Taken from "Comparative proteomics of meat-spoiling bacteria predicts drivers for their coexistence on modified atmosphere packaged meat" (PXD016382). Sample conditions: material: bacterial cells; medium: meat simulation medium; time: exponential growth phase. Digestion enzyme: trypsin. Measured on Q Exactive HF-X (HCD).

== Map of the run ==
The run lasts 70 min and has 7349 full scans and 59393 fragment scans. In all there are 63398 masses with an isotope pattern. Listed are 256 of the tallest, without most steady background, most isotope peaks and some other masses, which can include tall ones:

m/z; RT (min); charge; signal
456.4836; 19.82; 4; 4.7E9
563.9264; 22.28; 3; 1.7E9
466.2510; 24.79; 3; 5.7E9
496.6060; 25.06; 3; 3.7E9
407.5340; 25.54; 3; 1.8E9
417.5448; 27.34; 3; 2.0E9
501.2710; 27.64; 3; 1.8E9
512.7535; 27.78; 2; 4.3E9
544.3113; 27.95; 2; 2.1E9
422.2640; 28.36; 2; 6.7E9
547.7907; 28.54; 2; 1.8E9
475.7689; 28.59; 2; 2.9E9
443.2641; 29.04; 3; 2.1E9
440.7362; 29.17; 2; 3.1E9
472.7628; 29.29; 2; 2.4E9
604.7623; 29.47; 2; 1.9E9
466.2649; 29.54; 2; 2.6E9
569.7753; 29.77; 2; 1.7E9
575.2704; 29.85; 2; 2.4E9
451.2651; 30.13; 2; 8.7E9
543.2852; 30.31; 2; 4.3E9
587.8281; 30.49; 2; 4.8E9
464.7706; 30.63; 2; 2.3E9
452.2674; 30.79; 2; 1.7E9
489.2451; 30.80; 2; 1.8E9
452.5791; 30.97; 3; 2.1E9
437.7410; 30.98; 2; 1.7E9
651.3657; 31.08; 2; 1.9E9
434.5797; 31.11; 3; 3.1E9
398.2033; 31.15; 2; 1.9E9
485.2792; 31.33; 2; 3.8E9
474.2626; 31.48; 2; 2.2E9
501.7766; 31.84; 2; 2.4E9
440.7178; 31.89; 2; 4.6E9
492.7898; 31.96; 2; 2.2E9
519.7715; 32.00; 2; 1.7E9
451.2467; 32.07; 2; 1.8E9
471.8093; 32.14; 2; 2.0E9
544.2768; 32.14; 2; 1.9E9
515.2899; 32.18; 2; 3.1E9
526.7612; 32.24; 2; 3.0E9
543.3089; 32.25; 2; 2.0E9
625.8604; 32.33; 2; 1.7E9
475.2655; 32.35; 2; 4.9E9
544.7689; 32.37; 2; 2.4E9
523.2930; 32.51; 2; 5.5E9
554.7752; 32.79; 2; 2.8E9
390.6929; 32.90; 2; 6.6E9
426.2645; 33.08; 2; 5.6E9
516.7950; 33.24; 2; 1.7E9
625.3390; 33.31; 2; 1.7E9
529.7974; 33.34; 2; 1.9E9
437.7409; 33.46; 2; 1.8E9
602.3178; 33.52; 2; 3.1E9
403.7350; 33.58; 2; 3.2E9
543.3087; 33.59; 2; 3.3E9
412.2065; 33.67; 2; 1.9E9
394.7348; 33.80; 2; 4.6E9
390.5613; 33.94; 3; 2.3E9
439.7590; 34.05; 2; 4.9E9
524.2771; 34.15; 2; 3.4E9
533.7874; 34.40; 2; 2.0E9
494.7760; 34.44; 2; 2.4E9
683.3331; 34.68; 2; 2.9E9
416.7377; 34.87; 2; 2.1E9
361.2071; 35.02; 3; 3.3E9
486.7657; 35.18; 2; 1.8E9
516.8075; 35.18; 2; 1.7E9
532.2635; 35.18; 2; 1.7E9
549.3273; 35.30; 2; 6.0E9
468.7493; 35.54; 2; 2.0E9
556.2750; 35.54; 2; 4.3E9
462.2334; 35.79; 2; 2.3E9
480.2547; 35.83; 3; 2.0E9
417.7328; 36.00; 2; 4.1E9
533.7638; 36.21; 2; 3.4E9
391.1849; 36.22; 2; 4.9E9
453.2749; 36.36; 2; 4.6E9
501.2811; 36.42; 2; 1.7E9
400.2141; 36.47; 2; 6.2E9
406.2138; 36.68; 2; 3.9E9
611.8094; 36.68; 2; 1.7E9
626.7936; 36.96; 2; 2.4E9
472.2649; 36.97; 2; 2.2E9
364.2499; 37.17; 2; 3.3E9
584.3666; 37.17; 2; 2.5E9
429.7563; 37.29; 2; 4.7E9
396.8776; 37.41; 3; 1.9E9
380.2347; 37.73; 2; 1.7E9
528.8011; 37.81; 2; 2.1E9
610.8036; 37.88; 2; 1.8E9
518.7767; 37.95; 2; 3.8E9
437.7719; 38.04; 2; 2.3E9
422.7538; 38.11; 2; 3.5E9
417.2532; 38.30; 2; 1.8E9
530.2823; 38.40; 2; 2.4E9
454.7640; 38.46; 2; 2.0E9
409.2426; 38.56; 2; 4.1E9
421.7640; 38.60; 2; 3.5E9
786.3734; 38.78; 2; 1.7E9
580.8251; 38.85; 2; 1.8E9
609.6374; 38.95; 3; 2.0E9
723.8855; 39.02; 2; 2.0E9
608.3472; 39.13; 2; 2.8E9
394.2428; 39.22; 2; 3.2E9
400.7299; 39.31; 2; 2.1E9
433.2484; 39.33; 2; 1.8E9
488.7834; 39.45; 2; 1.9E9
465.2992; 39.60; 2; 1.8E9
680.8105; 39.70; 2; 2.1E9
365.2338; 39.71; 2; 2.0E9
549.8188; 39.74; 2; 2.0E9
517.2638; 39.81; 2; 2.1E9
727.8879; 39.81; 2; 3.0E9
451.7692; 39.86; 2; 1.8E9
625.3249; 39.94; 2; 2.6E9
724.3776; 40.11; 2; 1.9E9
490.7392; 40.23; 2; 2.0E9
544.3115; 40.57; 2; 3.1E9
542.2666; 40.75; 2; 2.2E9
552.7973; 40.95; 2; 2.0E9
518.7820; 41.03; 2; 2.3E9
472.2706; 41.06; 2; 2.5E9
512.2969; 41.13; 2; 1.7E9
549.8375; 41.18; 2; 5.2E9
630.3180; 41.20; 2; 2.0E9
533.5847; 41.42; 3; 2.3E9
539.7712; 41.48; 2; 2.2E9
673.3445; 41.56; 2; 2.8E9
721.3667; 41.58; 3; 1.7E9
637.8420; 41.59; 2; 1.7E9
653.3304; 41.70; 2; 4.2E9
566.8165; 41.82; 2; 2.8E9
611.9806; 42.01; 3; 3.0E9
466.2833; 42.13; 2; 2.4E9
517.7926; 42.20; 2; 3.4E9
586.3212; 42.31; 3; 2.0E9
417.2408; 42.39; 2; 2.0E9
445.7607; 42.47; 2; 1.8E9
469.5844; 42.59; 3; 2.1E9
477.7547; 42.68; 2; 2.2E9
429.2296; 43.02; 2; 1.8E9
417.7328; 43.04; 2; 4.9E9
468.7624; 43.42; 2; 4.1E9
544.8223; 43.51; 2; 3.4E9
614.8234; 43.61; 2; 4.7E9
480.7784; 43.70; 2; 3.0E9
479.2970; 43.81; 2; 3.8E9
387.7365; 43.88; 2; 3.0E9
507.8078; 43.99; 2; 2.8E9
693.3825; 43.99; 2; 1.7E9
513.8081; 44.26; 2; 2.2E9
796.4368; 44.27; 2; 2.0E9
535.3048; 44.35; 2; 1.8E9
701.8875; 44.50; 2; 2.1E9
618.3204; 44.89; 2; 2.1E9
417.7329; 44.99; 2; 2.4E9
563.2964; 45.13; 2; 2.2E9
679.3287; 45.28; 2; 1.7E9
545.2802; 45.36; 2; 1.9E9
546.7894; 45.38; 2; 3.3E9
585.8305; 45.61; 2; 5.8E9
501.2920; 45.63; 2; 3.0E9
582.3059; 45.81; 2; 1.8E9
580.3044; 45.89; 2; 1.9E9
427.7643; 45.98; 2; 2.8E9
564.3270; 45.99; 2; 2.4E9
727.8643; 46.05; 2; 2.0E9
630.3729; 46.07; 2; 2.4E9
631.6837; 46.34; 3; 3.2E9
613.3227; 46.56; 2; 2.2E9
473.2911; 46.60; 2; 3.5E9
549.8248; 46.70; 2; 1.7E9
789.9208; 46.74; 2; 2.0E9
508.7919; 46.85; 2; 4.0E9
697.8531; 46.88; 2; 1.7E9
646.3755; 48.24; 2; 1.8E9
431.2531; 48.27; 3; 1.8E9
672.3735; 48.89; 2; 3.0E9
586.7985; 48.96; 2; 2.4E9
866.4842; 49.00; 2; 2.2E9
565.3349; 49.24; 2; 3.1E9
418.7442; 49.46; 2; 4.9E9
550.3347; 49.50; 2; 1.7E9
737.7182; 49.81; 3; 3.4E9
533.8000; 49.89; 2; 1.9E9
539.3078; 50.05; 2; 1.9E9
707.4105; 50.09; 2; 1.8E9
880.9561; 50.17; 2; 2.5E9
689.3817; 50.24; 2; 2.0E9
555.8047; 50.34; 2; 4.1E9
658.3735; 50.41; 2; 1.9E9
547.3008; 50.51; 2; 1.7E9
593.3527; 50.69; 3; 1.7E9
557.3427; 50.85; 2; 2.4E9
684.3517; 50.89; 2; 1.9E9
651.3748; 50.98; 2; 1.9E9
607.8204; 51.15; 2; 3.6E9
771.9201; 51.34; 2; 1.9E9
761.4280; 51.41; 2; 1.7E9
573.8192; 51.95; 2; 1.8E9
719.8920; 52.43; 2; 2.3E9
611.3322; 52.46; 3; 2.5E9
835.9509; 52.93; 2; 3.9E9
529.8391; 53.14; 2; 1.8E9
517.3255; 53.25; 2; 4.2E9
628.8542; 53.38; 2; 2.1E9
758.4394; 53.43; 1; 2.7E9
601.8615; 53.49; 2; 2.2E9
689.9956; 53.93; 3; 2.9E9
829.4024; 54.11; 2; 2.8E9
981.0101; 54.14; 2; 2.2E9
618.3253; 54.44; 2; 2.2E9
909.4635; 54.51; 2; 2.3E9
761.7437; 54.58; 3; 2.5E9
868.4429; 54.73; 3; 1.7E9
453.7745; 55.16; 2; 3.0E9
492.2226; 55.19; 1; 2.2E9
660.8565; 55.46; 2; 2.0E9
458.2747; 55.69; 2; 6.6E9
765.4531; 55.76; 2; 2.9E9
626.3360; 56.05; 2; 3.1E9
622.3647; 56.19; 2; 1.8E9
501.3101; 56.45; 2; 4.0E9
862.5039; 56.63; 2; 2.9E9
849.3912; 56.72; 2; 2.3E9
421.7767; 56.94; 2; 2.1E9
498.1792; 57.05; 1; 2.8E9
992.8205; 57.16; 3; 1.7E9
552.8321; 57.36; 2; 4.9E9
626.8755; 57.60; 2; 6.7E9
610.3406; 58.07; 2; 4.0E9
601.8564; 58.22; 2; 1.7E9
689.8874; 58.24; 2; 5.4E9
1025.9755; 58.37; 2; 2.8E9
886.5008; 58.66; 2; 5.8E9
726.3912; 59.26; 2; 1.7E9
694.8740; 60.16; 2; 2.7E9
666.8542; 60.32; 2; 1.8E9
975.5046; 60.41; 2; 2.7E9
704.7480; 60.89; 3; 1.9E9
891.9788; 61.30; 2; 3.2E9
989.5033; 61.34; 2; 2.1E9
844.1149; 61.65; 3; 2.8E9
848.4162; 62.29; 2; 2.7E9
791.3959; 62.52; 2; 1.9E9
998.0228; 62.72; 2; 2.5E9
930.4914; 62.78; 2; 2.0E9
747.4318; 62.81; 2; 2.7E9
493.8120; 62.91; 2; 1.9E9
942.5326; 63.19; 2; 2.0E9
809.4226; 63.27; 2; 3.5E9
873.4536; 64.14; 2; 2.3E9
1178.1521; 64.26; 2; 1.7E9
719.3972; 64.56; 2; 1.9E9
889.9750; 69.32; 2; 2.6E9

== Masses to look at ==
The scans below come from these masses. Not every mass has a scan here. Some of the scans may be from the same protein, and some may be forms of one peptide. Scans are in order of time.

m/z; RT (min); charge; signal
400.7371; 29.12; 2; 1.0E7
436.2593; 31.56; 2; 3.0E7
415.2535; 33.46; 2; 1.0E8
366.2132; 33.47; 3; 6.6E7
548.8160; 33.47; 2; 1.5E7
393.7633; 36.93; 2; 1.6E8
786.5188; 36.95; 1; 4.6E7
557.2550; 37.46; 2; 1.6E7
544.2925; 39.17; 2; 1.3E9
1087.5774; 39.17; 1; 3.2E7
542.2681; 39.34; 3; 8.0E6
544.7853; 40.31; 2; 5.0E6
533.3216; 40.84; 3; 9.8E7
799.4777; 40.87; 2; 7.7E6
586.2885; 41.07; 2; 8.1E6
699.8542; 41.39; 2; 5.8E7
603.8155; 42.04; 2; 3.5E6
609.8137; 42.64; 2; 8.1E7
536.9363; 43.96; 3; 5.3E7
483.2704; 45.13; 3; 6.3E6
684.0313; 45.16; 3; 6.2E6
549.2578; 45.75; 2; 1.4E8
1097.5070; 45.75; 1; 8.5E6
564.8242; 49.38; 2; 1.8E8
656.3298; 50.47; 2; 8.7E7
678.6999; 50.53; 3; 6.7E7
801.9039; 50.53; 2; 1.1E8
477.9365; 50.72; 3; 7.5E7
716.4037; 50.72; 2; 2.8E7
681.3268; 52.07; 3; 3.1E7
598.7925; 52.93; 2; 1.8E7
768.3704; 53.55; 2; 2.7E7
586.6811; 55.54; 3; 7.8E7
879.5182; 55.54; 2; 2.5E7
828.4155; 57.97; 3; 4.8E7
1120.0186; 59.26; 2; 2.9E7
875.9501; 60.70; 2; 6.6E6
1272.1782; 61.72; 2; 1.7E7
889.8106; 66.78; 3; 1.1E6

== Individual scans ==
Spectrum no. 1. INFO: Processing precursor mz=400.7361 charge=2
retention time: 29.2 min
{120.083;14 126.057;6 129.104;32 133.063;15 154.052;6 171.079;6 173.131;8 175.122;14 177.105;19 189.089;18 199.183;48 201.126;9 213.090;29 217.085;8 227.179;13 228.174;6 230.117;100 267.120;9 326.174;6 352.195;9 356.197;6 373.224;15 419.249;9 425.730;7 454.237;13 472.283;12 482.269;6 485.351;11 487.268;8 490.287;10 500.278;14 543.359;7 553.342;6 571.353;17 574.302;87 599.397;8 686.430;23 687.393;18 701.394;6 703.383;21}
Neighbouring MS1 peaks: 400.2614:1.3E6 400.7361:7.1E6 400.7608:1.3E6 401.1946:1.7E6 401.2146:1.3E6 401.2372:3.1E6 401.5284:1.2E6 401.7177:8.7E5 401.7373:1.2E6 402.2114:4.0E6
Best candidate: VKETLPN [0.98]
From: Translation initiation factor IF-1 (infA, A0A9Q3SXD5)
Assigned peaks:
- 133.063: y1
- 213.090: y2-NH3
- 228.174: b2
- 230.117: y2
- 326.174: y3-NH3
- 472.283: int(KETL)
- 543.359: a5
- 553.342: b5-H2O
- 571.353: b5
- 701.394: y6

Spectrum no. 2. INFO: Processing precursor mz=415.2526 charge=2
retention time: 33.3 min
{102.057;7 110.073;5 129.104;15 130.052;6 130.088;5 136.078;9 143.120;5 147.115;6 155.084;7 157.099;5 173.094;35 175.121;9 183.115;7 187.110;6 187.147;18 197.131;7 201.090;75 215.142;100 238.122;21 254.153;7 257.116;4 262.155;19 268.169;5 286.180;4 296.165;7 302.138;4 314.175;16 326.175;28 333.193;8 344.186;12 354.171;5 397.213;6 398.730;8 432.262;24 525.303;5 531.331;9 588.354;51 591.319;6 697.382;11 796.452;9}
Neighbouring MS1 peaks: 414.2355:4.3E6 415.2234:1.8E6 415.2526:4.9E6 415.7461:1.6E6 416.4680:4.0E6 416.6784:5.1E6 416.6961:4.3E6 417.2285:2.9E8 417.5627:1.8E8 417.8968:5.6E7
Best candidate: AGIGVVASR [0.99]
From: Thymidine kinase (tdk, A0ABM9V7D9)
Assigned peaks:
- 175.121: y1
- 262.155: y2
- 333.193: y3
- 432.262: y4
- 531.331: y5
- 588.354: y6

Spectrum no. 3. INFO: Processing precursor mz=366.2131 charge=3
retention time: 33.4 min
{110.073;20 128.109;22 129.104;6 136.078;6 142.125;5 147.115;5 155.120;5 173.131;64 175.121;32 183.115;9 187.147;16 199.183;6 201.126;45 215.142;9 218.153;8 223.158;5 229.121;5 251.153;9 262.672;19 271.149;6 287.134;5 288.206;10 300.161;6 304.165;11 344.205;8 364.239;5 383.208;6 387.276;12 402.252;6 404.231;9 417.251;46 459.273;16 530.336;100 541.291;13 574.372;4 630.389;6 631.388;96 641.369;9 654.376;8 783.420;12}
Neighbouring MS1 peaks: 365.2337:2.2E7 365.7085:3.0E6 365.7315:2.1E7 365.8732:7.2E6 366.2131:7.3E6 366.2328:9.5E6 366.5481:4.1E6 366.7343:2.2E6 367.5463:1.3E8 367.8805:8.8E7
Best candidate: LTVEIHTQR [0.99]
From: UPF0237 protein C122C_1218 (C122C_1218, A0A9Q3XT21)
Assigned peaks:
- 110.073: imm H
- 175.121: y1
- 187.147: a2
- 215.142: b2
- 271.149: y4^2
- 383.208: y6-H2O^2
- 404.231: y3
- 541.291: y4
- 654.376: y5
- 783.420: y6

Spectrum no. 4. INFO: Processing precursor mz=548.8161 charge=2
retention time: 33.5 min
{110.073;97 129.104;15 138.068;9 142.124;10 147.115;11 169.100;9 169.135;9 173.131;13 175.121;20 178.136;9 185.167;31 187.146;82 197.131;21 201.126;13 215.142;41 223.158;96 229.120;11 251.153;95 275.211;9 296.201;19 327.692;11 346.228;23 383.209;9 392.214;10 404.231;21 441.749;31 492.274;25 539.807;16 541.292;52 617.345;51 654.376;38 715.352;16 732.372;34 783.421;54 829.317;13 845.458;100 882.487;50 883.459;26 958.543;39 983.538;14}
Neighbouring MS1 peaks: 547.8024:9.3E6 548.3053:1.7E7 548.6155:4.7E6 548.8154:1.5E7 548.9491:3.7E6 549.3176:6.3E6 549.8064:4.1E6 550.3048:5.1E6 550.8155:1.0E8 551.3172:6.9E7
The same neutral mass as scan 3, at another charge and at about the same time. The peaks in common include that scan's b2, y1, y3, y4, y5 and y6.
Best candidate: LTVEIHTQR [0.99]
From: UPF0237 protein C122C_1218 (C122C_1218, A0A9Q3XT21)
Assigned peaks:
- 110.073: imm H
- 173.131: int(TV-CO)
- 175.121: y1
- 187.146: a2
- 197.131: b2-H2O
- 201.126: int(TV)
- 215.142: b2
- 229.120: int(VE)
- 296.201: b3-H2O
- 327.692: y5^2
- 383.209: y6-H2O^2
- 392.214: y6^2
- 404.231: y3
- 441.749: y7^2
- 492.274: y8^2
- 539.807: parent-H2O^2
- 541.292: y4
- 654.376: y5
- 783.421: y6
- 882.487: y7
- 983.538: y8
Probably co-isolated: HLIDGTGNLR (2+), giving b2 251.153, y6 617.345, y7 732.372, y8 845.458, y9 958.543

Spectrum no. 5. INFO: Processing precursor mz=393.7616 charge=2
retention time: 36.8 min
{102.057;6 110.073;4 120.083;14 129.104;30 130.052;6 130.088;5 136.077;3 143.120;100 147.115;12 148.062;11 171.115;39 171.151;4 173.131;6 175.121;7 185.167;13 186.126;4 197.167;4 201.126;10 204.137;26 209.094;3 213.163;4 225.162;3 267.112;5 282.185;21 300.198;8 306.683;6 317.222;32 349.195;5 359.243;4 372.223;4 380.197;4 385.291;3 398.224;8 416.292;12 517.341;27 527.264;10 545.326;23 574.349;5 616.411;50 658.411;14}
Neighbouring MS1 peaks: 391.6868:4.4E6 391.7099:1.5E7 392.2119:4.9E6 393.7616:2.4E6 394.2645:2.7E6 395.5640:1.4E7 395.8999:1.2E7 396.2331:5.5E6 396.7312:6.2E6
Best candidate: AVVTVIGK [0.99]
From: UPF0237 protein C122C_1218 (C122C_1218, A0A9Q3XT21)
Assigned peaks:
- 129.104: y1-H2O
- 130.088: y1-NH3
- 143.120: a2
- 147.115: y1
- 171.115: b2
- 173.131: int(VT-CO)
- 185.167: int(VI-CO)
- 186.126: y2-H2O
- 201.126: int(VT)
- 204.137: y2
- 213.163: int(VI)
- 300.198: y3-NH3
- 317.222: y3
- 416.292: y4
- 517.341: y5
- 616.411: y6

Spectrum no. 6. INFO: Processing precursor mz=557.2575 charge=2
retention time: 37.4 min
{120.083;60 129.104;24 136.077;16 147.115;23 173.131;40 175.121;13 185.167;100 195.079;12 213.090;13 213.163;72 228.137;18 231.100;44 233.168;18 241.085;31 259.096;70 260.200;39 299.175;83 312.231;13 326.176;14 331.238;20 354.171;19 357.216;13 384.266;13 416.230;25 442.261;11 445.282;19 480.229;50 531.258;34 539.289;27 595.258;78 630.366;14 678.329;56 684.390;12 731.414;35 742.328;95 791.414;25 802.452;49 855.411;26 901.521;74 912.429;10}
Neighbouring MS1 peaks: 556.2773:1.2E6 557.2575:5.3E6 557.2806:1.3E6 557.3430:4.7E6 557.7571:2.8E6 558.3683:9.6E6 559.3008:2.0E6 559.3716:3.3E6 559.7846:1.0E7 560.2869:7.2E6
Best candidate: EEIFDAM(ox)SR [0.99]
From: UPF0237 protein C122C_1218 (C122C_1218, A0A9Q3XT21)
Assigned peaks:
- 120.083: imm F
- 175.121: y1
- 231.100: a2
- 241.085: b2-H2O
- 259.096: b2
- 354.171: b3-H2O
- 416.230: y4-CH4SO
- 480.229: y4
- 531.258: y5-CH4SO
- 595.258: y5
- 678.329: y6-CH4SO
- 742.328: y6
- 791.414: y7-CH4SO
- 855.411: y7

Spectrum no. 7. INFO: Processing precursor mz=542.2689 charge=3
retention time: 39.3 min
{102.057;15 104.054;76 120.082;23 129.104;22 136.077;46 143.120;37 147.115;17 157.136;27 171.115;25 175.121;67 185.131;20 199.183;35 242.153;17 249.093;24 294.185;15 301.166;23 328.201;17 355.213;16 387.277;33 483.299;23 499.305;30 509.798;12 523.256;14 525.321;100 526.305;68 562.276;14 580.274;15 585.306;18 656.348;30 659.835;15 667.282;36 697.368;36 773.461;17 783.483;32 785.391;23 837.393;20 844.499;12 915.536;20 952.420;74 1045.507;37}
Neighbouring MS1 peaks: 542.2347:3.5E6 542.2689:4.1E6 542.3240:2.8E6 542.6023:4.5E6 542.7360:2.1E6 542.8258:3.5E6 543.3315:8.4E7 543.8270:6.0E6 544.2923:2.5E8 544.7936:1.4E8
Best candidate: IATM(ox)FPYEATEHAK [0.99]
From: Thymidine kinase (tdk, A0ABM9V7D9)
Assigned peaks:
- 102.057: imm E
- 104.054: imm M
- 120.082: imm F
- 129.104: y1-H2O
- 136.077: imm Y
- 147.115: y1
- 157.136: a2
- 185.131: b2
- 355.213: y3
- 523.256: y9^2
- 562.276: b5-H2O
- 585.306: y5
- 656.348: y6
- 785.391: y7
- 1045.507: y9

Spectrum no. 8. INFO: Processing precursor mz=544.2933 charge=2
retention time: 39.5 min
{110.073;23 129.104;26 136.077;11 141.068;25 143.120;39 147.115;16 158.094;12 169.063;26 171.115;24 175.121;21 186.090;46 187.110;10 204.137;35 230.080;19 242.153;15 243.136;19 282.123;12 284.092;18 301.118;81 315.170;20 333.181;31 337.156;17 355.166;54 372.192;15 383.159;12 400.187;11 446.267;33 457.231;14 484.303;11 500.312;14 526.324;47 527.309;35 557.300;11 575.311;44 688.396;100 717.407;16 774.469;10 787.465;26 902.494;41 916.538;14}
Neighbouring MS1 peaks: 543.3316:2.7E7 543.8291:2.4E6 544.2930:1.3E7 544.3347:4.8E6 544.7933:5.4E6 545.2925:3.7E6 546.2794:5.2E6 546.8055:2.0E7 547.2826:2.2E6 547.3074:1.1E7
Best candidate: ANDVIEIEGK [0.99]
From: Translation initiation factor IF-1 (infA, A0A9Q3SXD5)
Assigned peaks:
- 129.104: y1-H2O
- 147.115: y1
- 158.094: a2
- 169.063: b2-NH3
- 186.090: b2
- 187.110: y2-NH3
- 204.137: y2
- 230.080: int(ND)
- 243.136: int(IE)
- 284.092: b3-NH3
- 301.118: b3
- 315.170: y3-H2O
- 333.181: y3
- 372.192: a4
- 383.159: b4-NH3
- 400.187: b4
- 446.267: y4
- 457.231: int(DVIE)
- 557.300: y5-H2O
- 575.311: y5
- 688.396: y6
- 787.465: y7
- 902.494: y8

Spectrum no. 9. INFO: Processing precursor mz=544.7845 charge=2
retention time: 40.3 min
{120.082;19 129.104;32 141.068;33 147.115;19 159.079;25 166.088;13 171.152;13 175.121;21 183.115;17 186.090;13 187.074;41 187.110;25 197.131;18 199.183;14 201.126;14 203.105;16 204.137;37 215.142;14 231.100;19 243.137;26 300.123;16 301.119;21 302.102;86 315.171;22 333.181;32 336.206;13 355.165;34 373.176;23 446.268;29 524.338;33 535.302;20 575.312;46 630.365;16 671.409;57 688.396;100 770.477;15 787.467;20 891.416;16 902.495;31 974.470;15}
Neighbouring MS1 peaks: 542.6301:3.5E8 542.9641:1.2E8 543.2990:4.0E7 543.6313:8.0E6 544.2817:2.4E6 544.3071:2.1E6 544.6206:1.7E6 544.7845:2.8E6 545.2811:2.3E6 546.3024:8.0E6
Relative to scan 8, the neutral mass is about 0.98 Da heavier. Recurring here: scan 8's y1, y2, y3, y4, y5, y6, y7 and y8. Moved by the same mass: scan 8's b2 to 187.074, b3 to 302.102.
Best candidate: AN(deam)DVIEIEGK [0.98]
From: Translation initiation factor IF-1 (infA, A0A9Q3SXD5)
Assigned peaks:
- 129.104: y1-H2O
- 147.115: y1
- 159.079: a2
- 187.074: b2
- 187.110: y2-NH3
- 204.137: y2
- 215.142: int(IE-CO)
- 243.137: int(IE)
- 302.102: b3
- 315.171: y3-H2O
- 333.181: y3
- 446.268: y4
- 575.312: y5
- 688.396: y6
- 787.467: y7
- 902.495: y8

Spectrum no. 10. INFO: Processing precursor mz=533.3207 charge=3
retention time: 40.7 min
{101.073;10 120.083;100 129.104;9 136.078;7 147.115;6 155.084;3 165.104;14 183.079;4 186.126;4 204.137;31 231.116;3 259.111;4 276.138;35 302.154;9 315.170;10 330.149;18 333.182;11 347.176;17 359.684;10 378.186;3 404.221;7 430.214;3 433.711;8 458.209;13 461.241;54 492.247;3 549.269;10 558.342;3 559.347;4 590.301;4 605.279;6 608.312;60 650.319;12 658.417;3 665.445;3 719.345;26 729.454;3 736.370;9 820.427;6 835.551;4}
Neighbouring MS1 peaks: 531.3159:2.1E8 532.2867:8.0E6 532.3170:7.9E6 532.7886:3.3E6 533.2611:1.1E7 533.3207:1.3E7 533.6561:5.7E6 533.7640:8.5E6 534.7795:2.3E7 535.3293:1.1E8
Best candidate: VQKPLVIGITGGSGSGK [0.90]
From: Uridine kinase (udk, A0A9Q3XV46)
Assigned peaks:
- 101.073: imm Q
- 129.104: y1-H2O
- 147.115: y1
- 186.126: y2-H2O
- 204.137: y2
- 492.247: y6
- 549.269: y7
- 650.319: y8
- 665.445: b6
- 820.427: y10
- 835.551: b8

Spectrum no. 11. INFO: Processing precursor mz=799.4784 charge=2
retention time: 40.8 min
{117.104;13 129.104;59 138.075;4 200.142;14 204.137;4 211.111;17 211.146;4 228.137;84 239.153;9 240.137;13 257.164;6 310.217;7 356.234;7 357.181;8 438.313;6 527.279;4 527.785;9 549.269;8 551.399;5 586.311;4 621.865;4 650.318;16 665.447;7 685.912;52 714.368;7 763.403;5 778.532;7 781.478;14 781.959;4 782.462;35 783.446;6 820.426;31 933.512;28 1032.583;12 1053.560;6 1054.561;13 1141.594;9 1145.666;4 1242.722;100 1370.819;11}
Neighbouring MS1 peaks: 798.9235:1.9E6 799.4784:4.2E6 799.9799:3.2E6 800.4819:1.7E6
The same neutral mass as scan 10, in a different charge state and at about the same time. Shared peaks include scan 10's b6, y2, y7, y8 and y10.
Best candidate: VQKPLVIGITGGSGSGK [0.99]
From: Uridine kinase (udk, A0A9Q3XV46)
Assigned peaks:
- 129.104: y1-H2O
- 200.142: a2
- 204.137: y2
- 211.111: b2-NH3
- 211.146: int(PL)
- 228.137: b2
- 257.164: int(QK)
- 310.217: int(PLV)
- 356.234: b3
- 438.313: int(KPLV)
- 549.269: y7
- 621.865: y14^2
- 650.318: y8
- 665.447: b6
- 685.912: y15^2
- 763.403: y9
- 778.532: b7
- 820.426: y10
- 933.512: y11
- 1032.583: y12
- 1145.666: y13
- 1242.722: y14
- 1370.819: y15

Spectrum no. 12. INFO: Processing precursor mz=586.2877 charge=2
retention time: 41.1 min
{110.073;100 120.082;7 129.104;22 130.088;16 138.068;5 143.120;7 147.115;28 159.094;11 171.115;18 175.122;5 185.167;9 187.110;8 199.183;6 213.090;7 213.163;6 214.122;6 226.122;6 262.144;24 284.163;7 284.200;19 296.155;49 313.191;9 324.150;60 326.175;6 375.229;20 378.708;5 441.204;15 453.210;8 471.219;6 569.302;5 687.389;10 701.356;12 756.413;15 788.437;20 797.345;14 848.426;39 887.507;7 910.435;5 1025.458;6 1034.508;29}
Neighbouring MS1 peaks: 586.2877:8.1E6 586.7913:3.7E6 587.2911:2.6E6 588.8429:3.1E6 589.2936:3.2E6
Best candidate: HWFNPDLDK [0.99]
From: Thymidine kinase (tdk, A0ABM9V7D9)
Assigned peaks:
- 110.073: imm H
- 120.082: imm F
- 129.104: y1-H2O
- 130.088: y1-NH3
- 147.115: y1
- 159.094: imm W
- 213.090: int(PD)
- 262.144: y2
- 296.155: a2
- 324.150: b2
- 326.175: int(PDL)
- 375.229: y3
- 441.204: int(PDLD)
- 453.210: b3-H2O
- 471.219: b3
- 569.302: y5-H2O
- 701.356: y6
- 797.345: b6
- 848.426: y7
- 910.435: b7
- 1025.458: b8
- 1034.508: y8
Probably co-isolated: VALVTGAGQGIGK (2+), giving b2 171.115, b3 284.200, y8 687.389, y9 788.437, y10 887.507

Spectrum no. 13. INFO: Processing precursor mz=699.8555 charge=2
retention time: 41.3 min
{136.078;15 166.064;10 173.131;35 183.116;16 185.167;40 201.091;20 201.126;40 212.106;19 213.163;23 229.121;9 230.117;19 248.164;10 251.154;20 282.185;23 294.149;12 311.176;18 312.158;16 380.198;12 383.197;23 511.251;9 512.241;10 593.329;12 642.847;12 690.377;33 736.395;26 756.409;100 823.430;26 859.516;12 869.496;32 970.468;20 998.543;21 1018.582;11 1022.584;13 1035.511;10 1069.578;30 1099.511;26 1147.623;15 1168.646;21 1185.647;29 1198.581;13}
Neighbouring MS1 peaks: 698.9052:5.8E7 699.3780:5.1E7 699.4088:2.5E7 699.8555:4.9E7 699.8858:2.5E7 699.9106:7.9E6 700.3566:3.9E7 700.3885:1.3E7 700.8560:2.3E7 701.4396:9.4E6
Best candidate: VTVEM(ox)SPYDLTK [0.99]
From: Translation initiation factor IF-1 (infA, A0A9Q3SXD5)
Assigned peaks:
- 136.078: imm Y
- 173.131: a2
- 183.116: b2-H2O
- 201.126: b2
- 248.164: y2
- 282.185: b3-H2O
- 736.395: y6
- 823.430: y7
- 970.468: y8
- 1035.511: y9-CH4SO
- 1099.511: y9
- 1198.581: y10
Probably co-isolated: QTVAELPENIQR (2+), giving b2 230.117, y6 756.409, y7 869.496, y8 998.543, y9 1069.578, y10 1168.646

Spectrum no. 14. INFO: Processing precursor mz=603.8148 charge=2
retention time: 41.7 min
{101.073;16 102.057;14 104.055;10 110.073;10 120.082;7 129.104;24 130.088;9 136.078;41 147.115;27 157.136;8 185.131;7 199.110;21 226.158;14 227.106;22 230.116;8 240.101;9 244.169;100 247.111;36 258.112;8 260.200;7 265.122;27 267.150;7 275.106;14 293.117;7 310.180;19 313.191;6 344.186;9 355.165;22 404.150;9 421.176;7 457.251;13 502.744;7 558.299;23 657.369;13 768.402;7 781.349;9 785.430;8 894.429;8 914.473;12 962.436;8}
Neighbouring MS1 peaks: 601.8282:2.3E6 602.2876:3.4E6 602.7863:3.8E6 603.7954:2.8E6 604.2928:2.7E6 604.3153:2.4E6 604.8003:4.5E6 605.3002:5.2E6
Best candidate: LAQLDEEFNK [0.75]
From: UPF0237 protein C122C_1218 (C122C_1218, A0A9Q3XT21), if the peptide is right
Assigned peaks:
- 101.073: imm Q
- 102.057: imm E
- 120.082: imm F
- 129.104: y1-H2O
- 130.088: y1-NH3
- 147.115: y1
- 157.136: a2
- 185.131: b2
- 313.191: b3
- 502.744: y8-H2O^2
- 781.349: y6
- 894.429: y7

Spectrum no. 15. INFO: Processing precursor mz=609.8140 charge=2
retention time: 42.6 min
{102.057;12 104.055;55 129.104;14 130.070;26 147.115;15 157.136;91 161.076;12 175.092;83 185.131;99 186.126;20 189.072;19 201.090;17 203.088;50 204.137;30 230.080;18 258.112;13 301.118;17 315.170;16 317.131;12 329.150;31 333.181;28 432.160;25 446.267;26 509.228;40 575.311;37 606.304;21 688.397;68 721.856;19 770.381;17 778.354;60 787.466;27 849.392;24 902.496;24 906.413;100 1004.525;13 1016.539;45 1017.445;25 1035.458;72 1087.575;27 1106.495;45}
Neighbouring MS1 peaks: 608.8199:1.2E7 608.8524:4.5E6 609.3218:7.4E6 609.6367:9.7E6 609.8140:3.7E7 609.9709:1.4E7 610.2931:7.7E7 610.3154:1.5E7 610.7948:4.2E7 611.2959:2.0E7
Against scan 8, this peptide measures about 131.04 Da heavier. Shared peaks include that scan's y1, y2, y3, y4, y5, y6, y7 and y8. Moved by the same mass: scan 8's b2 to 317.131 (b3 here), b3 to 432.160 (b4 here).
Best candidate: MANDVIEIEGK [0.99]
From: Translation initiation factor IF-1 (infA, A0A9Q3SXD5)
Assigned peaks:
- 102.057: imm E
- 104.055: imm M
- 129.104: y1-H2O
- 147.115: y1
- 175.092: a2
- 186.126: y2-H2O
- 203.088: b2
- 204.137: y2
- 230.080: int(ND)
- 301.118: int(AND)
- 315.170: y3-H2O
- 317.131: b3
- 329.150: int(NDV)
- 333.181: y3
- 432.160: b4
- 446.267: y4
- 575.311: y5
- 688.397: y6
- 787.466: y7
- 902.496: y8
- 1016.539: y9
- 1087.575: y10

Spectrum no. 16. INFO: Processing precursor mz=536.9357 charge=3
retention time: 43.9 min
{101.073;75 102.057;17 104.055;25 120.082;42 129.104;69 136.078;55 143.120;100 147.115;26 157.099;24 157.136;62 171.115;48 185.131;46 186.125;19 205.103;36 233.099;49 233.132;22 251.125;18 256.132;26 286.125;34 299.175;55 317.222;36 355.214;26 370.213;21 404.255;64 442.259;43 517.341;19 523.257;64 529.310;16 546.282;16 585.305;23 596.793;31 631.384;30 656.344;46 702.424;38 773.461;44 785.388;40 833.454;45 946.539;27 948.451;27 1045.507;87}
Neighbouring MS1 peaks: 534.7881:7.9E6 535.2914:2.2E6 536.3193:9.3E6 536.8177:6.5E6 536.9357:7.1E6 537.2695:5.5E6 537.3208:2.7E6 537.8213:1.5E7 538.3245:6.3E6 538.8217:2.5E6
Relative to scan 7, the neutral mass is about 16.00 Da lighter. Shared peaks include scan 7's b2, y1, y3, y5, y6, y7, y9 and y9^2.
Best candidate: IATMFPYEATEHAK [0.99]
From: Thymidine kinase (tdk, A0ABM9V7D9)
Assigned peaks:
- 102.057: imm E
- 104.055: imm M
- 120.082: imm F
- 129.104: y1-H2O
- 136.078: imm Y
- 147.115: y1
- 157.136: a2
- 185.131: b2
- 355.214: y3
- 523.257: y9^2
- 546.282: b5-H2O
- 585.305: y5
- 596.793: y10^2
- 656.344: y6
- 785.388: y7
- 948.451: y8
- 1045.507: y9

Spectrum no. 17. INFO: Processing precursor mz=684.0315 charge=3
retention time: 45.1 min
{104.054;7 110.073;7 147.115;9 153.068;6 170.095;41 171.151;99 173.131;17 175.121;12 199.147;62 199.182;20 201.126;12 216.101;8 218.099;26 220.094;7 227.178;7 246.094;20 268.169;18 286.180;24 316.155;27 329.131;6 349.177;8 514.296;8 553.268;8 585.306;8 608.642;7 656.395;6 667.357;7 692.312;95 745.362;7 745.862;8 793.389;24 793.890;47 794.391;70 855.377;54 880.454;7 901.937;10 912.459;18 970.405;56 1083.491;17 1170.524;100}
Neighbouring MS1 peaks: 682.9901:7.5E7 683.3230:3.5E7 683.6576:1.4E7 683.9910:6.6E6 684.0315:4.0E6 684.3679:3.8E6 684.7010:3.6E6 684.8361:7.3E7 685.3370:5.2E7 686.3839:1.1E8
Best candidate: ILPGDRVTVEM(ox)SPYDLTK [0.45]
From: Translation initiation factor IF-1 (infA, A0A9Q3SXD5), if the peptide is right
Assigned peaks:
- 104.054: imm M
- 147.115: y1
- 199.182: a2
- 227.178: b2
- 901.937: b16^2
- 912.459: y16^2

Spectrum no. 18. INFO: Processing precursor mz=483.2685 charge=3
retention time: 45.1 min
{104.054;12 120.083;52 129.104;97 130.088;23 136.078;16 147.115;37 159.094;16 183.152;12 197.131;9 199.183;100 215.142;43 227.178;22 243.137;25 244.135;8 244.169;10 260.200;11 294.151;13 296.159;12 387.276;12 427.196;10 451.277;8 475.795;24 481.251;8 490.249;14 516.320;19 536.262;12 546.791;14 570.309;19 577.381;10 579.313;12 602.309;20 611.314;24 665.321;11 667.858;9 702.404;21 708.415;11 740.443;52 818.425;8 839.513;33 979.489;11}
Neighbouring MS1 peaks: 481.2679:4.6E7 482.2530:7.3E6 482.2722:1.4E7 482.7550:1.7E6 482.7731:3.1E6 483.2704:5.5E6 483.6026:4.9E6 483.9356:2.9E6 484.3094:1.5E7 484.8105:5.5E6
Best candidate: LIELADKLEEM(ox)K [0.99]
From: Thymidine kinase (tdk, A0ABM9V7D9)
Assigned peaks:
- 104.054: imm M
- 129.104: y1-H2O
- 130.088: y1-NH3
- 147.115: y1
- 199.183: a2
- 227.178: b2
- 294.151: y2
- 490.249: y8^2
- 546.791: y9^2
- 579.313: y10-CH4SO^2
- 602.309: y10-H2O^2
- 611.314: y10^2
- 665.321: y5
- 667.858: y11^2
- 979.489: y8

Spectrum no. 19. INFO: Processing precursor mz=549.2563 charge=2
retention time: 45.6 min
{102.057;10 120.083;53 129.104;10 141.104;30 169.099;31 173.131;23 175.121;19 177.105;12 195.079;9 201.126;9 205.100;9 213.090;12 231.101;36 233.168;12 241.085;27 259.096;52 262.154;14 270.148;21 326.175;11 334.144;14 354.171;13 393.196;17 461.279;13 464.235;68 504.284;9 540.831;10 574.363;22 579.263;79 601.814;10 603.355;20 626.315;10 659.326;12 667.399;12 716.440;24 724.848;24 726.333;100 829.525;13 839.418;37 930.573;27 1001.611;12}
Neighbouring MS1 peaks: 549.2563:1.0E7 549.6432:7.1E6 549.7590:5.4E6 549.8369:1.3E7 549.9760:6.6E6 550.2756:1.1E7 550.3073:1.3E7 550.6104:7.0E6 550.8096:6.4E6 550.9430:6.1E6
Against scan 6, the neutral mass is about 16.00 Da lighter. Recurring here: scan 6's b2 and y1. Moved by the same mass: that scan's y4 to 464.235, y5 to 579.263, y6 to 726.333, y7 to 839.418.
Best candidate: EEIFDAMSR [0.99]
From: UPF0237 protein C122C_1218 (C122C_1218, A0A9Q3XT21)
Assigned peaks:
- 102.057: a1
- 120.083: imm F
- 175.121: y1
- 231.101: a2
- 241.085: b2-H2O
- 259.096: b2
- 262.154: y2
- 334.144: int(FDA)
- 354.171: b3-H2O
- 393.196: y3
- 464.235: y4
- 579.263: y5
- 726.333: y6
- 839.418: y7

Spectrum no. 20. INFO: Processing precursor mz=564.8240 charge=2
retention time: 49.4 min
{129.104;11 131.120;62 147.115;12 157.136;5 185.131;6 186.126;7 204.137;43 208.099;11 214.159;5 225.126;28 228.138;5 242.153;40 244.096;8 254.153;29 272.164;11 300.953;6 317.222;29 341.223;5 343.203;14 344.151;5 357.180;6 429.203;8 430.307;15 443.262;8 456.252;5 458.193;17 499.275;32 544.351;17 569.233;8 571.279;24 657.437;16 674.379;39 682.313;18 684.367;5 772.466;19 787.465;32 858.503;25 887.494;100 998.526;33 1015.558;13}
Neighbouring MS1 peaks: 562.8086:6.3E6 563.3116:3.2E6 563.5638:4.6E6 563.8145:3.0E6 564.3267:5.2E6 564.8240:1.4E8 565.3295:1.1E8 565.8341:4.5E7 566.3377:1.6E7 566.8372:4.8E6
Best candidate: LQDDLNLLGK [0.99]
From: UPF0237 protein C122C_1218 (C122C_1218, A0A9Q3XT21)
Assigned peaks:
- 129.104: y1-H2O
- 147.115: y1
- 186.126: y2-H2O
- 204.137: y2
- 214.159: a2
- 225.126: b2-NH3
- 228.138: int(LN)
- 242.153: b2
- 244.096: int(QD)
- 317.222: y3
- 341.223: int(LNL)
- 344.151: int(DDL)
- 357.180: b3
- 430.307: y4
- 456.252: int(DLNL)
- 458.193: int(DDLN)
- 499.275: y9-H2O^2
- 544.351: y5
- 657.437: y6
- 682.313: b6-NH3
- 772.466: y7
- 887.494: y8
- 998.526: y9-NH3
- 1015.558: y9
Probably co-isolated: GTLAIGEELVK (2+), giving b3 272.164, b4 343.203, y6 674.379, y7 787.465, y8 858.503

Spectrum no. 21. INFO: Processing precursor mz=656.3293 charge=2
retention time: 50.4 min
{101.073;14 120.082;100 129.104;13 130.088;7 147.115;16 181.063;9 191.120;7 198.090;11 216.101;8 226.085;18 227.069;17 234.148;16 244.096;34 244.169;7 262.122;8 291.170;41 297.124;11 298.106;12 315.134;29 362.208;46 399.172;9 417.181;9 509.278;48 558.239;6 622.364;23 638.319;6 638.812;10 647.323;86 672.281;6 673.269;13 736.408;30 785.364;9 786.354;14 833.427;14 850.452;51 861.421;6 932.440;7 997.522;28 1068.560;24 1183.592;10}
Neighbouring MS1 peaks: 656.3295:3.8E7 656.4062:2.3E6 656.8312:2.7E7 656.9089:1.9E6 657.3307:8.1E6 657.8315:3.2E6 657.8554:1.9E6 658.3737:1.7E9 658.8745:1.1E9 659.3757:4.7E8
Best candidate: QDAFNNLFAGSK [0.99]
From: Thymidine kinase (tdk, A0ABM9V7D9)
Assigned peaks:
- 101.073: a1
- 120.082: imm F
- 129.104: y1-H2O
- 130.088: y1-NH3
- 147.115: y1
- 216.101: a2
- 226.085: b2-H2O
- 227.069: b2-NH3
- 234.148: y2
- 244.096: b2
- 262.122: int(FN)
- 291.170: y3
- 297.124: b3-H2O
- 298.106: b3-NH3
- 315.134: b3
- 362.208: y4
- 509.278: y5
- 558.239: b5-H2O
- 622.364: y6
- 647.323: parent-H2O^2
- 672.281: b6-H2O
- 673.269: b6-NH3
- 736.408: y7
- 785.364: b7-H2O
- 786.354: b7-NH3
- 833.427: y8-NH3
- 850.452: y8
- 932.440: b8-H2O
- 997.522: y9
- 1068.560: y10
- 1183.592: y11

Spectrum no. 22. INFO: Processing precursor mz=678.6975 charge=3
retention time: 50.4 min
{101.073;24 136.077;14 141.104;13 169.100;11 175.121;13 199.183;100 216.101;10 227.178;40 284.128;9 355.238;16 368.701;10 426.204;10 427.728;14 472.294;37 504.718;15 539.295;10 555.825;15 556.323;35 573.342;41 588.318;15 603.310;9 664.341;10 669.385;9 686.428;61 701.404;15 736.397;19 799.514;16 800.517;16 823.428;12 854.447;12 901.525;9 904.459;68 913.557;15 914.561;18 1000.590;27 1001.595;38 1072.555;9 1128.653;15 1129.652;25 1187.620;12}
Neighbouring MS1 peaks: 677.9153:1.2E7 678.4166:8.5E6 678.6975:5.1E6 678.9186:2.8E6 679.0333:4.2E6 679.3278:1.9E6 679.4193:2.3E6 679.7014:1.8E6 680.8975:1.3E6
Best candidate: ILPGDRVTVEMSPYDLTK [0.60]
From: Translation initiation factor IF-1 (infA, A0A9Q3SXD5), if the peptide is right
Assigned peaks:
- 136.077: imm Y
- 199.183: a2
- 227.178: b2
- 368.701: y6^2
- 603.310: y16^3
- 736.397: y6
- 823.428: y7
- 904.459: y16^2

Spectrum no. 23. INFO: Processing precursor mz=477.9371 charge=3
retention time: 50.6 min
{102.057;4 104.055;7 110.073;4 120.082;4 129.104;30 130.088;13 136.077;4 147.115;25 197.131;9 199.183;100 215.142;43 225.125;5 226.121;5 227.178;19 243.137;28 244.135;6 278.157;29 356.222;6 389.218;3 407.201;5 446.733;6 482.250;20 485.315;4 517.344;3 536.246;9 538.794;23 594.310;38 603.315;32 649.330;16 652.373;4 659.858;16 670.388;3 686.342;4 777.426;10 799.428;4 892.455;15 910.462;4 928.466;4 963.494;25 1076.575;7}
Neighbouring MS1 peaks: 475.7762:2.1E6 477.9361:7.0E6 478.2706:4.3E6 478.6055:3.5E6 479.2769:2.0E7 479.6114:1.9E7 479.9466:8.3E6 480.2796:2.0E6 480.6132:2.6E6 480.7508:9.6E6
Compared with scan 18, the neutral mass is about 15.99 Da lighter. Recurring here: scan 18's b2 and y1. Shifted by that mass, divided by the ion's charge: that scan's y2 to 278.157, y5 to 649.330, y8 to 963.494, y8^2 to 482.250, y9^2 to 538.794.
Best candidate: LIELADKLEEMK [0.99]
From: Thymidine kinase (tdk, A0ABM9V7D9)
Assigned peaks:
- 102.057: imm E
- 104.055: imm M
- 129.104: y1-H2O
- 130.088: y1-NH3
- 147.115: y1
- 199.183: a2
- 215.142: int(IE-CO)
- 225.125: int(IE-H2O)
- 227.178: b2
- 243.137: int(IE)
- 244.135: int(DK)
- 278.157: y2
- 356.222: b3
- 389.218: y6^2
- 407.201: y3
- 446.733: y7^2
- 482.250: y8^2
- 536.246: y4
- 538.794: y9^2
- 594.310: y10-H2O^2
- 603.315: y10^2
- 649.330: y5
- 659.858: y11^2
- 777.426: y6
- 892.455: y7
- 963.494: y8
- 1076.575: y9

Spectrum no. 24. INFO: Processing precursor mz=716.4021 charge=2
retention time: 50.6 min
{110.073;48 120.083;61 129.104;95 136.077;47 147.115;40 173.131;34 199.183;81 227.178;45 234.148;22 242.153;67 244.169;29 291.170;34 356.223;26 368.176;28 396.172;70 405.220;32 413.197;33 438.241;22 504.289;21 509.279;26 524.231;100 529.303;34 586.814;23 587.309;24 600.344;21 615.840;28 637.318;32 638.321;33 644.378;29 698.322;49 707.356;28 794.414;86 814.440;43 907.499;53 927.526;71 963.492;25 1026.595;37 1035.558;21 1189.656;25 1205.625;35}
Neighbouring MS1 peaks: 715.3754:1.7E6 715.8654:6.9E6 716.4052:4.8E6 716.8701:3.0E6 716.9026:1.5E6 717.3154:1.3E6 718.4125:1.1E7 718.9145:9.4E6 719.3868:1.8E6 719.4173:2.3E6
Same neutral mass as scan 23, in a different charge state and at about the same time. Shared peaks include scan 23's b2, b3, y1 and y8.
Best candidate: LIELADKLEEMK [0.90]
From: Thymidine kinase (tdk, A0ABM9V7D9)
Assigned peaks:
- 129.104: y1-H2O
- 147.115: y1
- 199.183: a2
- 227.178: b2
- 356.223: b3
- 963.492: y8
- 1205.625: y10
Probably co-isolated: GAIYVIDVASPTPK (2+), giving b3 242.153, y2 244.169, b4 405.220, b5 504.289, y5 529.303, y6 600.344, y8 814.440, y9 927.526, y10 1026.595, y11 1189.656

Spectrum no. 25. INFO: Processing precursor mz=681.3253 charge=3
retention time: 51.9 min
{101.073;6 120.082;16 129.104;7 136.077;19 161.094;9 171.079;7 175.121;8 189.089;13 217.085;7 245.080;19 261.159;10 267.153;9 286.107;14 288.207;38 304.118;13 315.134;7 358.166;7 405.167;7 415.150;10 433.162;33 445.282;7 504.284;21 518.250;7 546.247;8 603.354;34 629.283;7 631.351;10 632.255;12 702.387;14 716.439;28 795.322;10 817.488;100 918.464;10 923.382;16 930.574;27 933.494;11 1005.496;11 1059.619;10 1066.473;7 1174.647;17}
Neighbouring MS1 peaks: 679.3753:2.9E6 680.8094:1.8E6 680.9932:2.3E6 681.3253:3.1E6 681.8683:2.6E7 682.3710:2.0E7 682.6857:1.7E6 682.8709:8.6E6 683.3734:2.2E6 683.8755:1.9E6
Best candidate: unassigned

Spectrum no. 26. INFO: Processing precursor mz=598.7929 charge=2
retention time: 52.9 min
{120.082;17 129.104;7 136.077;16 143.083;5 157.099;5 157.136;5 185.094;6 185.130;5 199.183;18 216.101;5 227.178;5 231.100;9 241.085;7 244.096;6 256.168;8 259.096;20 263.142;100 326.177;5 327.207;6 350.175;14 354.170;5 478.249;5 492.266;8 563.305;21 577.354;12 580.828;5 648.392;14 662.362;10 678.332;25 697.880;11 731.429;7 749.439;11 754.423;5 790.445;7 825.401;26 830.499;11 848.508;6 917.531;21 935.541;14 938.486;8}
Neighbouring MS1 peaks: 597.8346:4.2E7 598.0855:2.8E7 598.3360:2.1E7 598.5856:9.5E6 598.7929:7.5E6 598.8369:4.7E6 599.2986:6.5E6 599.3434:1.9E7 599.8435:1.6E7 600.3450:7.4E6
Compared with scan 19, this peptide measures about 99.07 Da heavier. Recurring here: that scan's b2. Moved by the same mass: that scan's y3 to 492.266 (y4 here), y4 to 563.305 (y5 here), y5 to 678.332 (y6 here), y6 to 825.401 (y7 here), y7 to 938.486 (y8 here).
Best candidate: EEIFDAMSRV [0.99]
From: UPF0237 protein C122C_1218 (C122C_1218, A0A9Q3XT21)
Assigned peaks:
- 120.082: imm F
- 231.100: a2
- 241.085: b2-H2O
- 259.096: b2
- 354.170: b3-H2O
- 492.266: y4
- 563.305: y5
- 678.332: y6
- 825.401: y7
- 938.486: y8

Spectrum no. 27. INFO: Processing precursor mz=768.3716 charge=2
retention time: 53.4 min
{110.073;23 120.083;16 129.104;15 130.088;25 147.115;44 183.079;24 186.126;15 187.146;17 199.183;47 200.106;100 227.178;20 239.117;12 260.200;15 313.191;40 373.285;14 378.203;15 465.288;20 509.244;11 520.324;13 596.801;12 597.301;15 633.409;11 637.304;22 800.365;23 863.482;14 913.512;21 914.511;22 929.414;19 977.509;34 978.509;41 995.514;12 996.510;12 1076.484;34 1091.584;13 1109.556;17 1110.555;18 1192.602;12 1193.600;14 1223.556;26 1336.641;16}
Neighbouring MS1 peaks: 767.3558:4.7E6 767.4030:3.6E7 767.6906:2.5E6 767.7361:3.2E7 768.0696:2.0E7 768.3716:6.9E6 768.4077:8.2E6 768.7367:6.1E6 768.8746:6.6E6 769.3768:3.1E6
Best candidate: AQLFFEYGAMSSGK [0.99]
From: Thymidine kinase (tdk, A0ABM9V7D9)
Assigned peaks:
- 120.083: imm F
- 129.104: y1-H2O
- 130.088: y1-NH3
- 147.115: y1
- 183.079: b2-NH3
- 186.126: y2-H2O
- 200.106: b2
- 313.191: b3
- 378.203: y4
- 509.244: y5
- 637.304: y7
- 800.365: y8
- 929.414: y9
- 1076.484: y10
- 1223.556: y11
- 1336.641: y12
Probably co-isolated: IITHPNFNGNTLDNDIM(ox)LIK (3+), giving b2 227.178, y2 260.200, y3 373.285, b4 465.288, y4 520.324, y5 633.409, y8 977.509

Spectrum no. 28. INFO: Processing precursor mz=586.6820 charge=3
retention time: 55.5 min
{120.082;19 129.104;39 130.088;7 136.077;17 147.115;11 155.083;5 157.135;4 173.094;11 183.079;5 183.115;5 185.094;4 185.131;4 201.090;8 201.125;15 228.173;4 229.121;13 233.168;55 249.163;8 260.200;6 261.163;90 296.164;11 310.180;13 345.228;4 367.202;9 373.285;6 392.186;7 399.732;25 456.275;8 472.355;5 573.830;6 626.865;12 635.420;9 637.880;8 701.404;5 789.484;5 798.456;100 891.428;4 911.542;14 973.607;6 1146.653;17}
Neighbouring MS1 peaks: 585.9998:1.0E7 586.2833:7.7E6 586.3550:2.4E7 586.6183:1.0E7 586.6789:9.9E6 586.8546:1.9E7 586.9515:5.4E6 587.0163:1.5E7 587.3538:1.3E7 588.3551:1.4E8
Best candidate: EALAVKPADDLYVLIK [0.99]
From: Thymidine kinase (tdk, A0ABM9V7D9)
Assigned peaks:
- 129.104: y1-H2O
- 130.088: y1-NH3
- 136.077: imm Y
- 147.115: y1
- 173.094: a2
- 183.079: b2-H2O
- 201.090: b2
- 260.200: y2
- 296.164: b3-H2O
- 367.202: b4-H2O
- 373.285: y3
- 392.186: int(DLY)
- 472.355: y4
- 573.830: y10^2
- 635.420: y5
- 637.880: y11^2
- 1146.653: y10

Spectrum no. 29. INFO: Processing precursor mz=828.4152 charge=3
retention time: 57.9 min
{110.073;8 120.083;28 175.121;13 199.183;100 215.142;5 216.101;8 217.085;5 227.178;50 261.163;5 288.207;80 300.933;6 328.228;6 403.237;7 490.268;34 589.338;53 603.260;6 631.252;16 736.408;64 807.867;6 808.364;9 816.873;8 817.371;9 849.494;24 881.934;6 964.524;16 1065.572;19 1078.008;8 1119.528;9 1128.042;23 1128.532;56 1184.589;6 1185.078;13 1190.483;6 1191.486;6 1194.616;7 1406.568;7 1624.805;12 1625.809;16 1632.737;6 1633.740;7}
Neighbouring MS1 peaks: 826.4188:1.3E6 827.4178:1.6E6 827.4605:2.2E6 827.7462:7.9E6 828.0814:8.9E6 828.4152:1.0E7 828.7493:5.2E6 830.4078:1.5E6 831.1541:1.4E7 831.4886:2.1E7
Best candidate: ILTNYDHPDAFETDLFVSDLR selected as M+2 [0.95]
From: Uridine kinase (udk, A0A9Q3XV46)
Assigned peaks:
- 110.073: imm H
- 120.083: imm F
- 175.121: y1
- 199.183: a2
- 215.142: int(LT)
- 216.101: int(TN)
- 217.085: int(TD)
- 227.178: b2
- 261.163: int(LF)
- 288.207: y2
- 328.228: b3
- 403.237: y3
- 490.268: y4
- 589.338: y5
- 736.408: y6
- 807.867: b14-H2O^2
- 808.364: b14-NH3^2
- 816.873: b14^2
- 817.371: b14^2 13C
- 849.494: y7
- 964.524: y8
- 1065.572: y9
- 1194.616: y10
- 1624.805: y14
- 1625.809: y14 13C
- 1632.737: b14
- 1633.740: b14 13C

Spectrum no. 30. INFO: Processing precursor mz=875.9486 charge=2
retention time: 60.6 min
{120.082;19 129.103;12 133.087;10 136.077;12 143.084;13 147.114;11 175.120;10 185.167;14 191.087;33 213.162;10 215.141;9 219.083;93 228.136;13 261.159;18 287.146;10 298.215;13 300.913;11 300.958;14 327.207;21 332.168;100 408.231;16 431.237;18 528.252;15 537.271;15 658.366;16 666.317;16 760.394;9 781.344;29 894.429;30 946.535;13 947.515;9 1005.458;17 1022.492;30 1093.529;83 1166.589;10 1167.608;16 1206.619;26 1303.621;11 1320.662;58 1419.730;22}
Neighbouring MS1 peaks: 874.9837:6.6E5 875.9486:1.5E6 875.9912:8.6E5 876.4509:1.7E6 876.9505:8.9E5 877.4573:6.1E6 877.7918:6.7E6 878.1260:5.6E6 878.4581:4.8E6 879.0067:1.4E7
Best candidate: SMLVNLAQLDEEFNK [0.99]
From: UPF0237 protein C122C_1218 (C122C_1218, A0A9Q3XT21)
Assigned peaks:
- 120.082: imm F
- 129.103: y1-H2O
- 147.114: y1
- 185.167: int(LV-CO)
- 191.087: a2
- 213.162: int(LV)
- 219.083: b2
- 228.136: int(NL)
- 261.159: y2
- 327.207: int(LVN)
- 332.168: b3
- 408.231: y3
- 431.237: b4
- 528.252: b5-NH3
- 537.271: y4
- 658.366: b6
- 666.317: y5
- 781.344: y6
- 894.429: y7
- 1005.458: y8-NH3
- 1022.492: y8
- 1093.529: y9
- 1206.619: y10
- 1303.621: y11-NH3
- 1320.662: y11
- 1419.730: y12

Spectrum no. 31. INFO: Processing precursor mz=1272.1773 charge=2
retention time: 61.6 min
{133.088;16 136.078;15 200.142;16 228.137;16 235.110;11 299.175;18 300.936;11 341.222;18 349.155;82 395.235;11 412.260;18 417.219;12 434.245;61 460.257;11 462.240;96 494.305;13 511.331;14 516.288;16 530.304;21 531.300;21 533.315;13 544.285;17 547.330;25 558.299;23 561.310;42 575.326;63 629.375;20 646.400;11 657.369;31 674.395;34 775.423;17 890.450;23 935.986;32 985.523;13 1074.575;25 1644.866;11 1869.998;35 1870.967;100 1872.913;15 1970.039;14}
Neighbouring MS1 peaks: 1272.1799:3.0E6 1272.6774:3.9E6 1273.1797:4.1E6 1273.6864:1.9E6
Best candidate: YANIIVPEGGENLVAIDMLANQAK [0.90]
From: Uridine kinase (udk, A0A9Q3XV46)
Assigned peaks:
- 136.078: imm Y
- 200.142: y2-H2O
- 228.137: int(NI)
- 235.110: b2
- 299.175: int(ANI)
- 341.222: int(NII)
- 349.155: b3
- 412.260: int(ANII)
- 434.245: a4
- 460.257: y4
- 462.240: b4
- 531.300: y5
- 547.330: a5
- 558.299: b5-NH3
- 575.326: b5
- 646.400: a6
- 657.369: b6-NH3
- 674.395: b6
- 775.423: y7
- 890.450: y8
- 985.523: y9-H2O
- 1074.575: y10

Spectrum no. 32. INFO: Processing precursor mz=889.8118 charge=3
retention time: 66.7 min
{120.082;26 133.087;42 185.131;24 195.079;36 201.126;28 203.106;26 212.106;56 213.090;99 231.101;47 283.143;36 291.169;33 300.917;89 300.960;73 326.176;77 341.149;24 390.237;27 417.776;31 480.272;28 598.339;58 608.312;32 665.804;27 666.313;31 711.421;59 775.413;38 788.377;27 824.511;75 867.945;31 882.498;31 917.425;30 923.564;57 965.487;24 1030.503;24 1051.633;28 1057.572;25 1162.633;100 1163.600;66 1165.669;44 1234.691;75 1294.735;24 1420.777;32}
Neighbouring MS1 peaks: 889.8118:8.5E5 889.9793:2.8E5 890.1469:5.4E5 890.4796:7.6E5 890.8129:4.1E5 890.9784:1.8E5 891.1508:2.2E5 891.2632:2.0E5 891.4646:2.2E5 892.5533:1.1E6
Best candidate: ETLPNAMFQVELENGAVILAHVSGK [0.90]
From: Translation initiation factor IF-1 (infA, A0A9Q3SXD5)
Assigned peaks:
- 120.082: imm F
- 185.131: int(LA)
- 203.106: a2
- 212.106: int(PN)
- 213.090: b2-H2O
- 231.101: b2
- 283.143: int(PNA)
- 291.169: y3
- 326.176: b3-H2O
- 390.237: y4
- 598.339: y6
- 608.312: b6-H2O
- 711.421: y7
- 775.413: y22^3
- 824.511: y8
- 882.498: y17^2
- 923.564: y9
- 1051.633: y11
- 1162.633: y22^2
- 1165.669: y12
- 1294.735: y13

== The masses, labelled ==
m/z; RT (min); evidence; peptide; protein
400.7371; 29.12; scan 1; VKETLPN; infA
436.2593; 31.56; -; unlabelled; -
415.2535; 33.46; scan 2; AGIGVVASR; tdk
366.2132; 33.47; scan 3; LTVEIHTQR; UPF0237 protein C122C_1218 (A0A9Q3XT21)
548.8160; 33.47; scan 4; LTVEIHTQR; UPF0237 protein C122C_1218 (A0A9Q3XT21)
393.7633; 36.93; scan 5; AVVTVIGK; UPF0237 protein C122C_1218 (A0A9Q3XT21)
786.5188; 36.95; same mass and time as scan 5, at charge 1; AVVTVIGK; UPF0237 protein C122C_1218 (A0A9Q3XT21)
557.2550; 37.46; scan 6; EEIFDAM(ox)SR; UPF0237 protein C122C_1218 (A0A9Q3XT21)
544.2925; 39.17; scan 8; ANDVIEIEGK; infA
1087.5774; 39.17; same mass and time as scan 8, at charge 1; ANDVIEIEGK; infA
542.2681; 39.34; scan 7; IATM(ox)FPYEATEHAK; tdk
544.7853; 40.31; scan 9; AN(deam)DVIEIEGK; infA
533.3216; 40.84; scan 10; VQKPLVIGITGGSGSGK; udk
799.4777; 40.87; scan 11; VQKPLVIGITGGSGSGK; udk
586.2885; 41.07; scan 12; HWFNPDLDK; tdk
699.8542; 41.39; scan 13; VTVEM(ox)SPYDLTK; infA
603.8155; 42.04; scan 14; LAQLDEEFNK (uncertain); UPF0237 protein C122C_1218 (A0A9Q3XT21), if the peptide is right
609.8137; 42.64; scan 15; MANDVIEIEGK; infA
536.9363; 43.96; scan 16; IATMFPYEATEHAK; tdk
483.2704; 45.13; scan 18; LIELADKLEEM(ox)K; tdk
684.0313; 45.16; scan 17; ILPGDRVTVEM(ox)SPYDLTK (only a guess); infA, if the peptide is right
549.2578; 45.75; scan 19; EEIFDAMSR; UPF0237 protein C122C_1218 (A0A9Q3XT21)
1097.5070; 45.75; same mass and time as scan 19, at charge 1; EEIFDAMSR; UPF0237 protein C122C_1218 (A0A9Q3XT21)
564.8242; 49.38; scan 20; LQDDLNLLGK; UPF0237 protein C122C_1218 (A0A9Q3XT21)
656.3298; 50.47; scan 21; QDAFNNLFAGSK; tdk
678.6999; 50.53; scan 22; ILPGDRVTVEMSPYDLTK (uncertain); infA, if the peptide is right
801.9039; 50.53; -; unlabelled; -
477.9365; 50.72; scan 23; LIELADKLEEMK; tdk
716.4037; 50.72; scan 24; LIELADKLEEMK; tdk
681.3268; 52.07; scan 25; unlabelled; -
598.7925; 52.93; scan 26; EEIFDAMSRV; UPF0237 protein C122C_1218 (A0A9Q3XT21)
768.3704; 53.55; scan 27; AQLFFEYGAMSSGK; tdk
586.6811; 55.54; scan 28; EALAVKPADDLYVLIK; tdk
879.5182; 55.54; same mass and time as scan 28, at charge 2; EALAVKPADDLYVLIK; tdk
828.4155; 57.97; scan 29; ILTNYDHPDAFETDLFVSDLR selected as M+2; udk
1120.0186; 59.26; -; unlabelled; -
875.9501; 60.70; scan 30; SMLVNLAQLDEEFNK; UPF0237 protein C122C_1218 (A0A9Q3XT21)
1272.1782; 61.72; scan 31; YANIIVPEGGENLVAIDMLANQAK; udk
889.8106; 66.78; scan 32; ETLPNAMFQVELENGAVILAHVSGK; infA

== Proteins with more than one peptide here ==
- Scans 1, 8, 9, 13, 15 and 32: 5 peptides of Translation initiation factor IF-1 (infA, A0A9Q3SXD5). These scans cover residues 1-38 and 52-63 of its 71 residues. Scans 17 and 22 may belong here too.
- Scans 2, 7, 12, 16, 18, 21, 23, 24, 27 and 28: 7 peptides of Thymidine kinase (tdk, A0ABM9V7D9). These scans cover residues 21-34, 63-71, 77-92, 136-147, 149-160 and 203-225 of its 225 residues.
- Scans 3, 4, 5, 6, 19, 20, 26 and 30: 6 peptides of UPF0237 protein C122C_1218 (C122C_1218, A0A9Q3XT21). These scans cover residues 4-11, 46-70 and 72-90 of its 90 residues. Scan 14 may belong here too.
- Scans 10, 11, 29 and 31: 3 peptides of Uridine kinase (udk, A0A9Q3XV46). These scans cover residues 2-18, 57-77 and 181-204 of its 211 residues.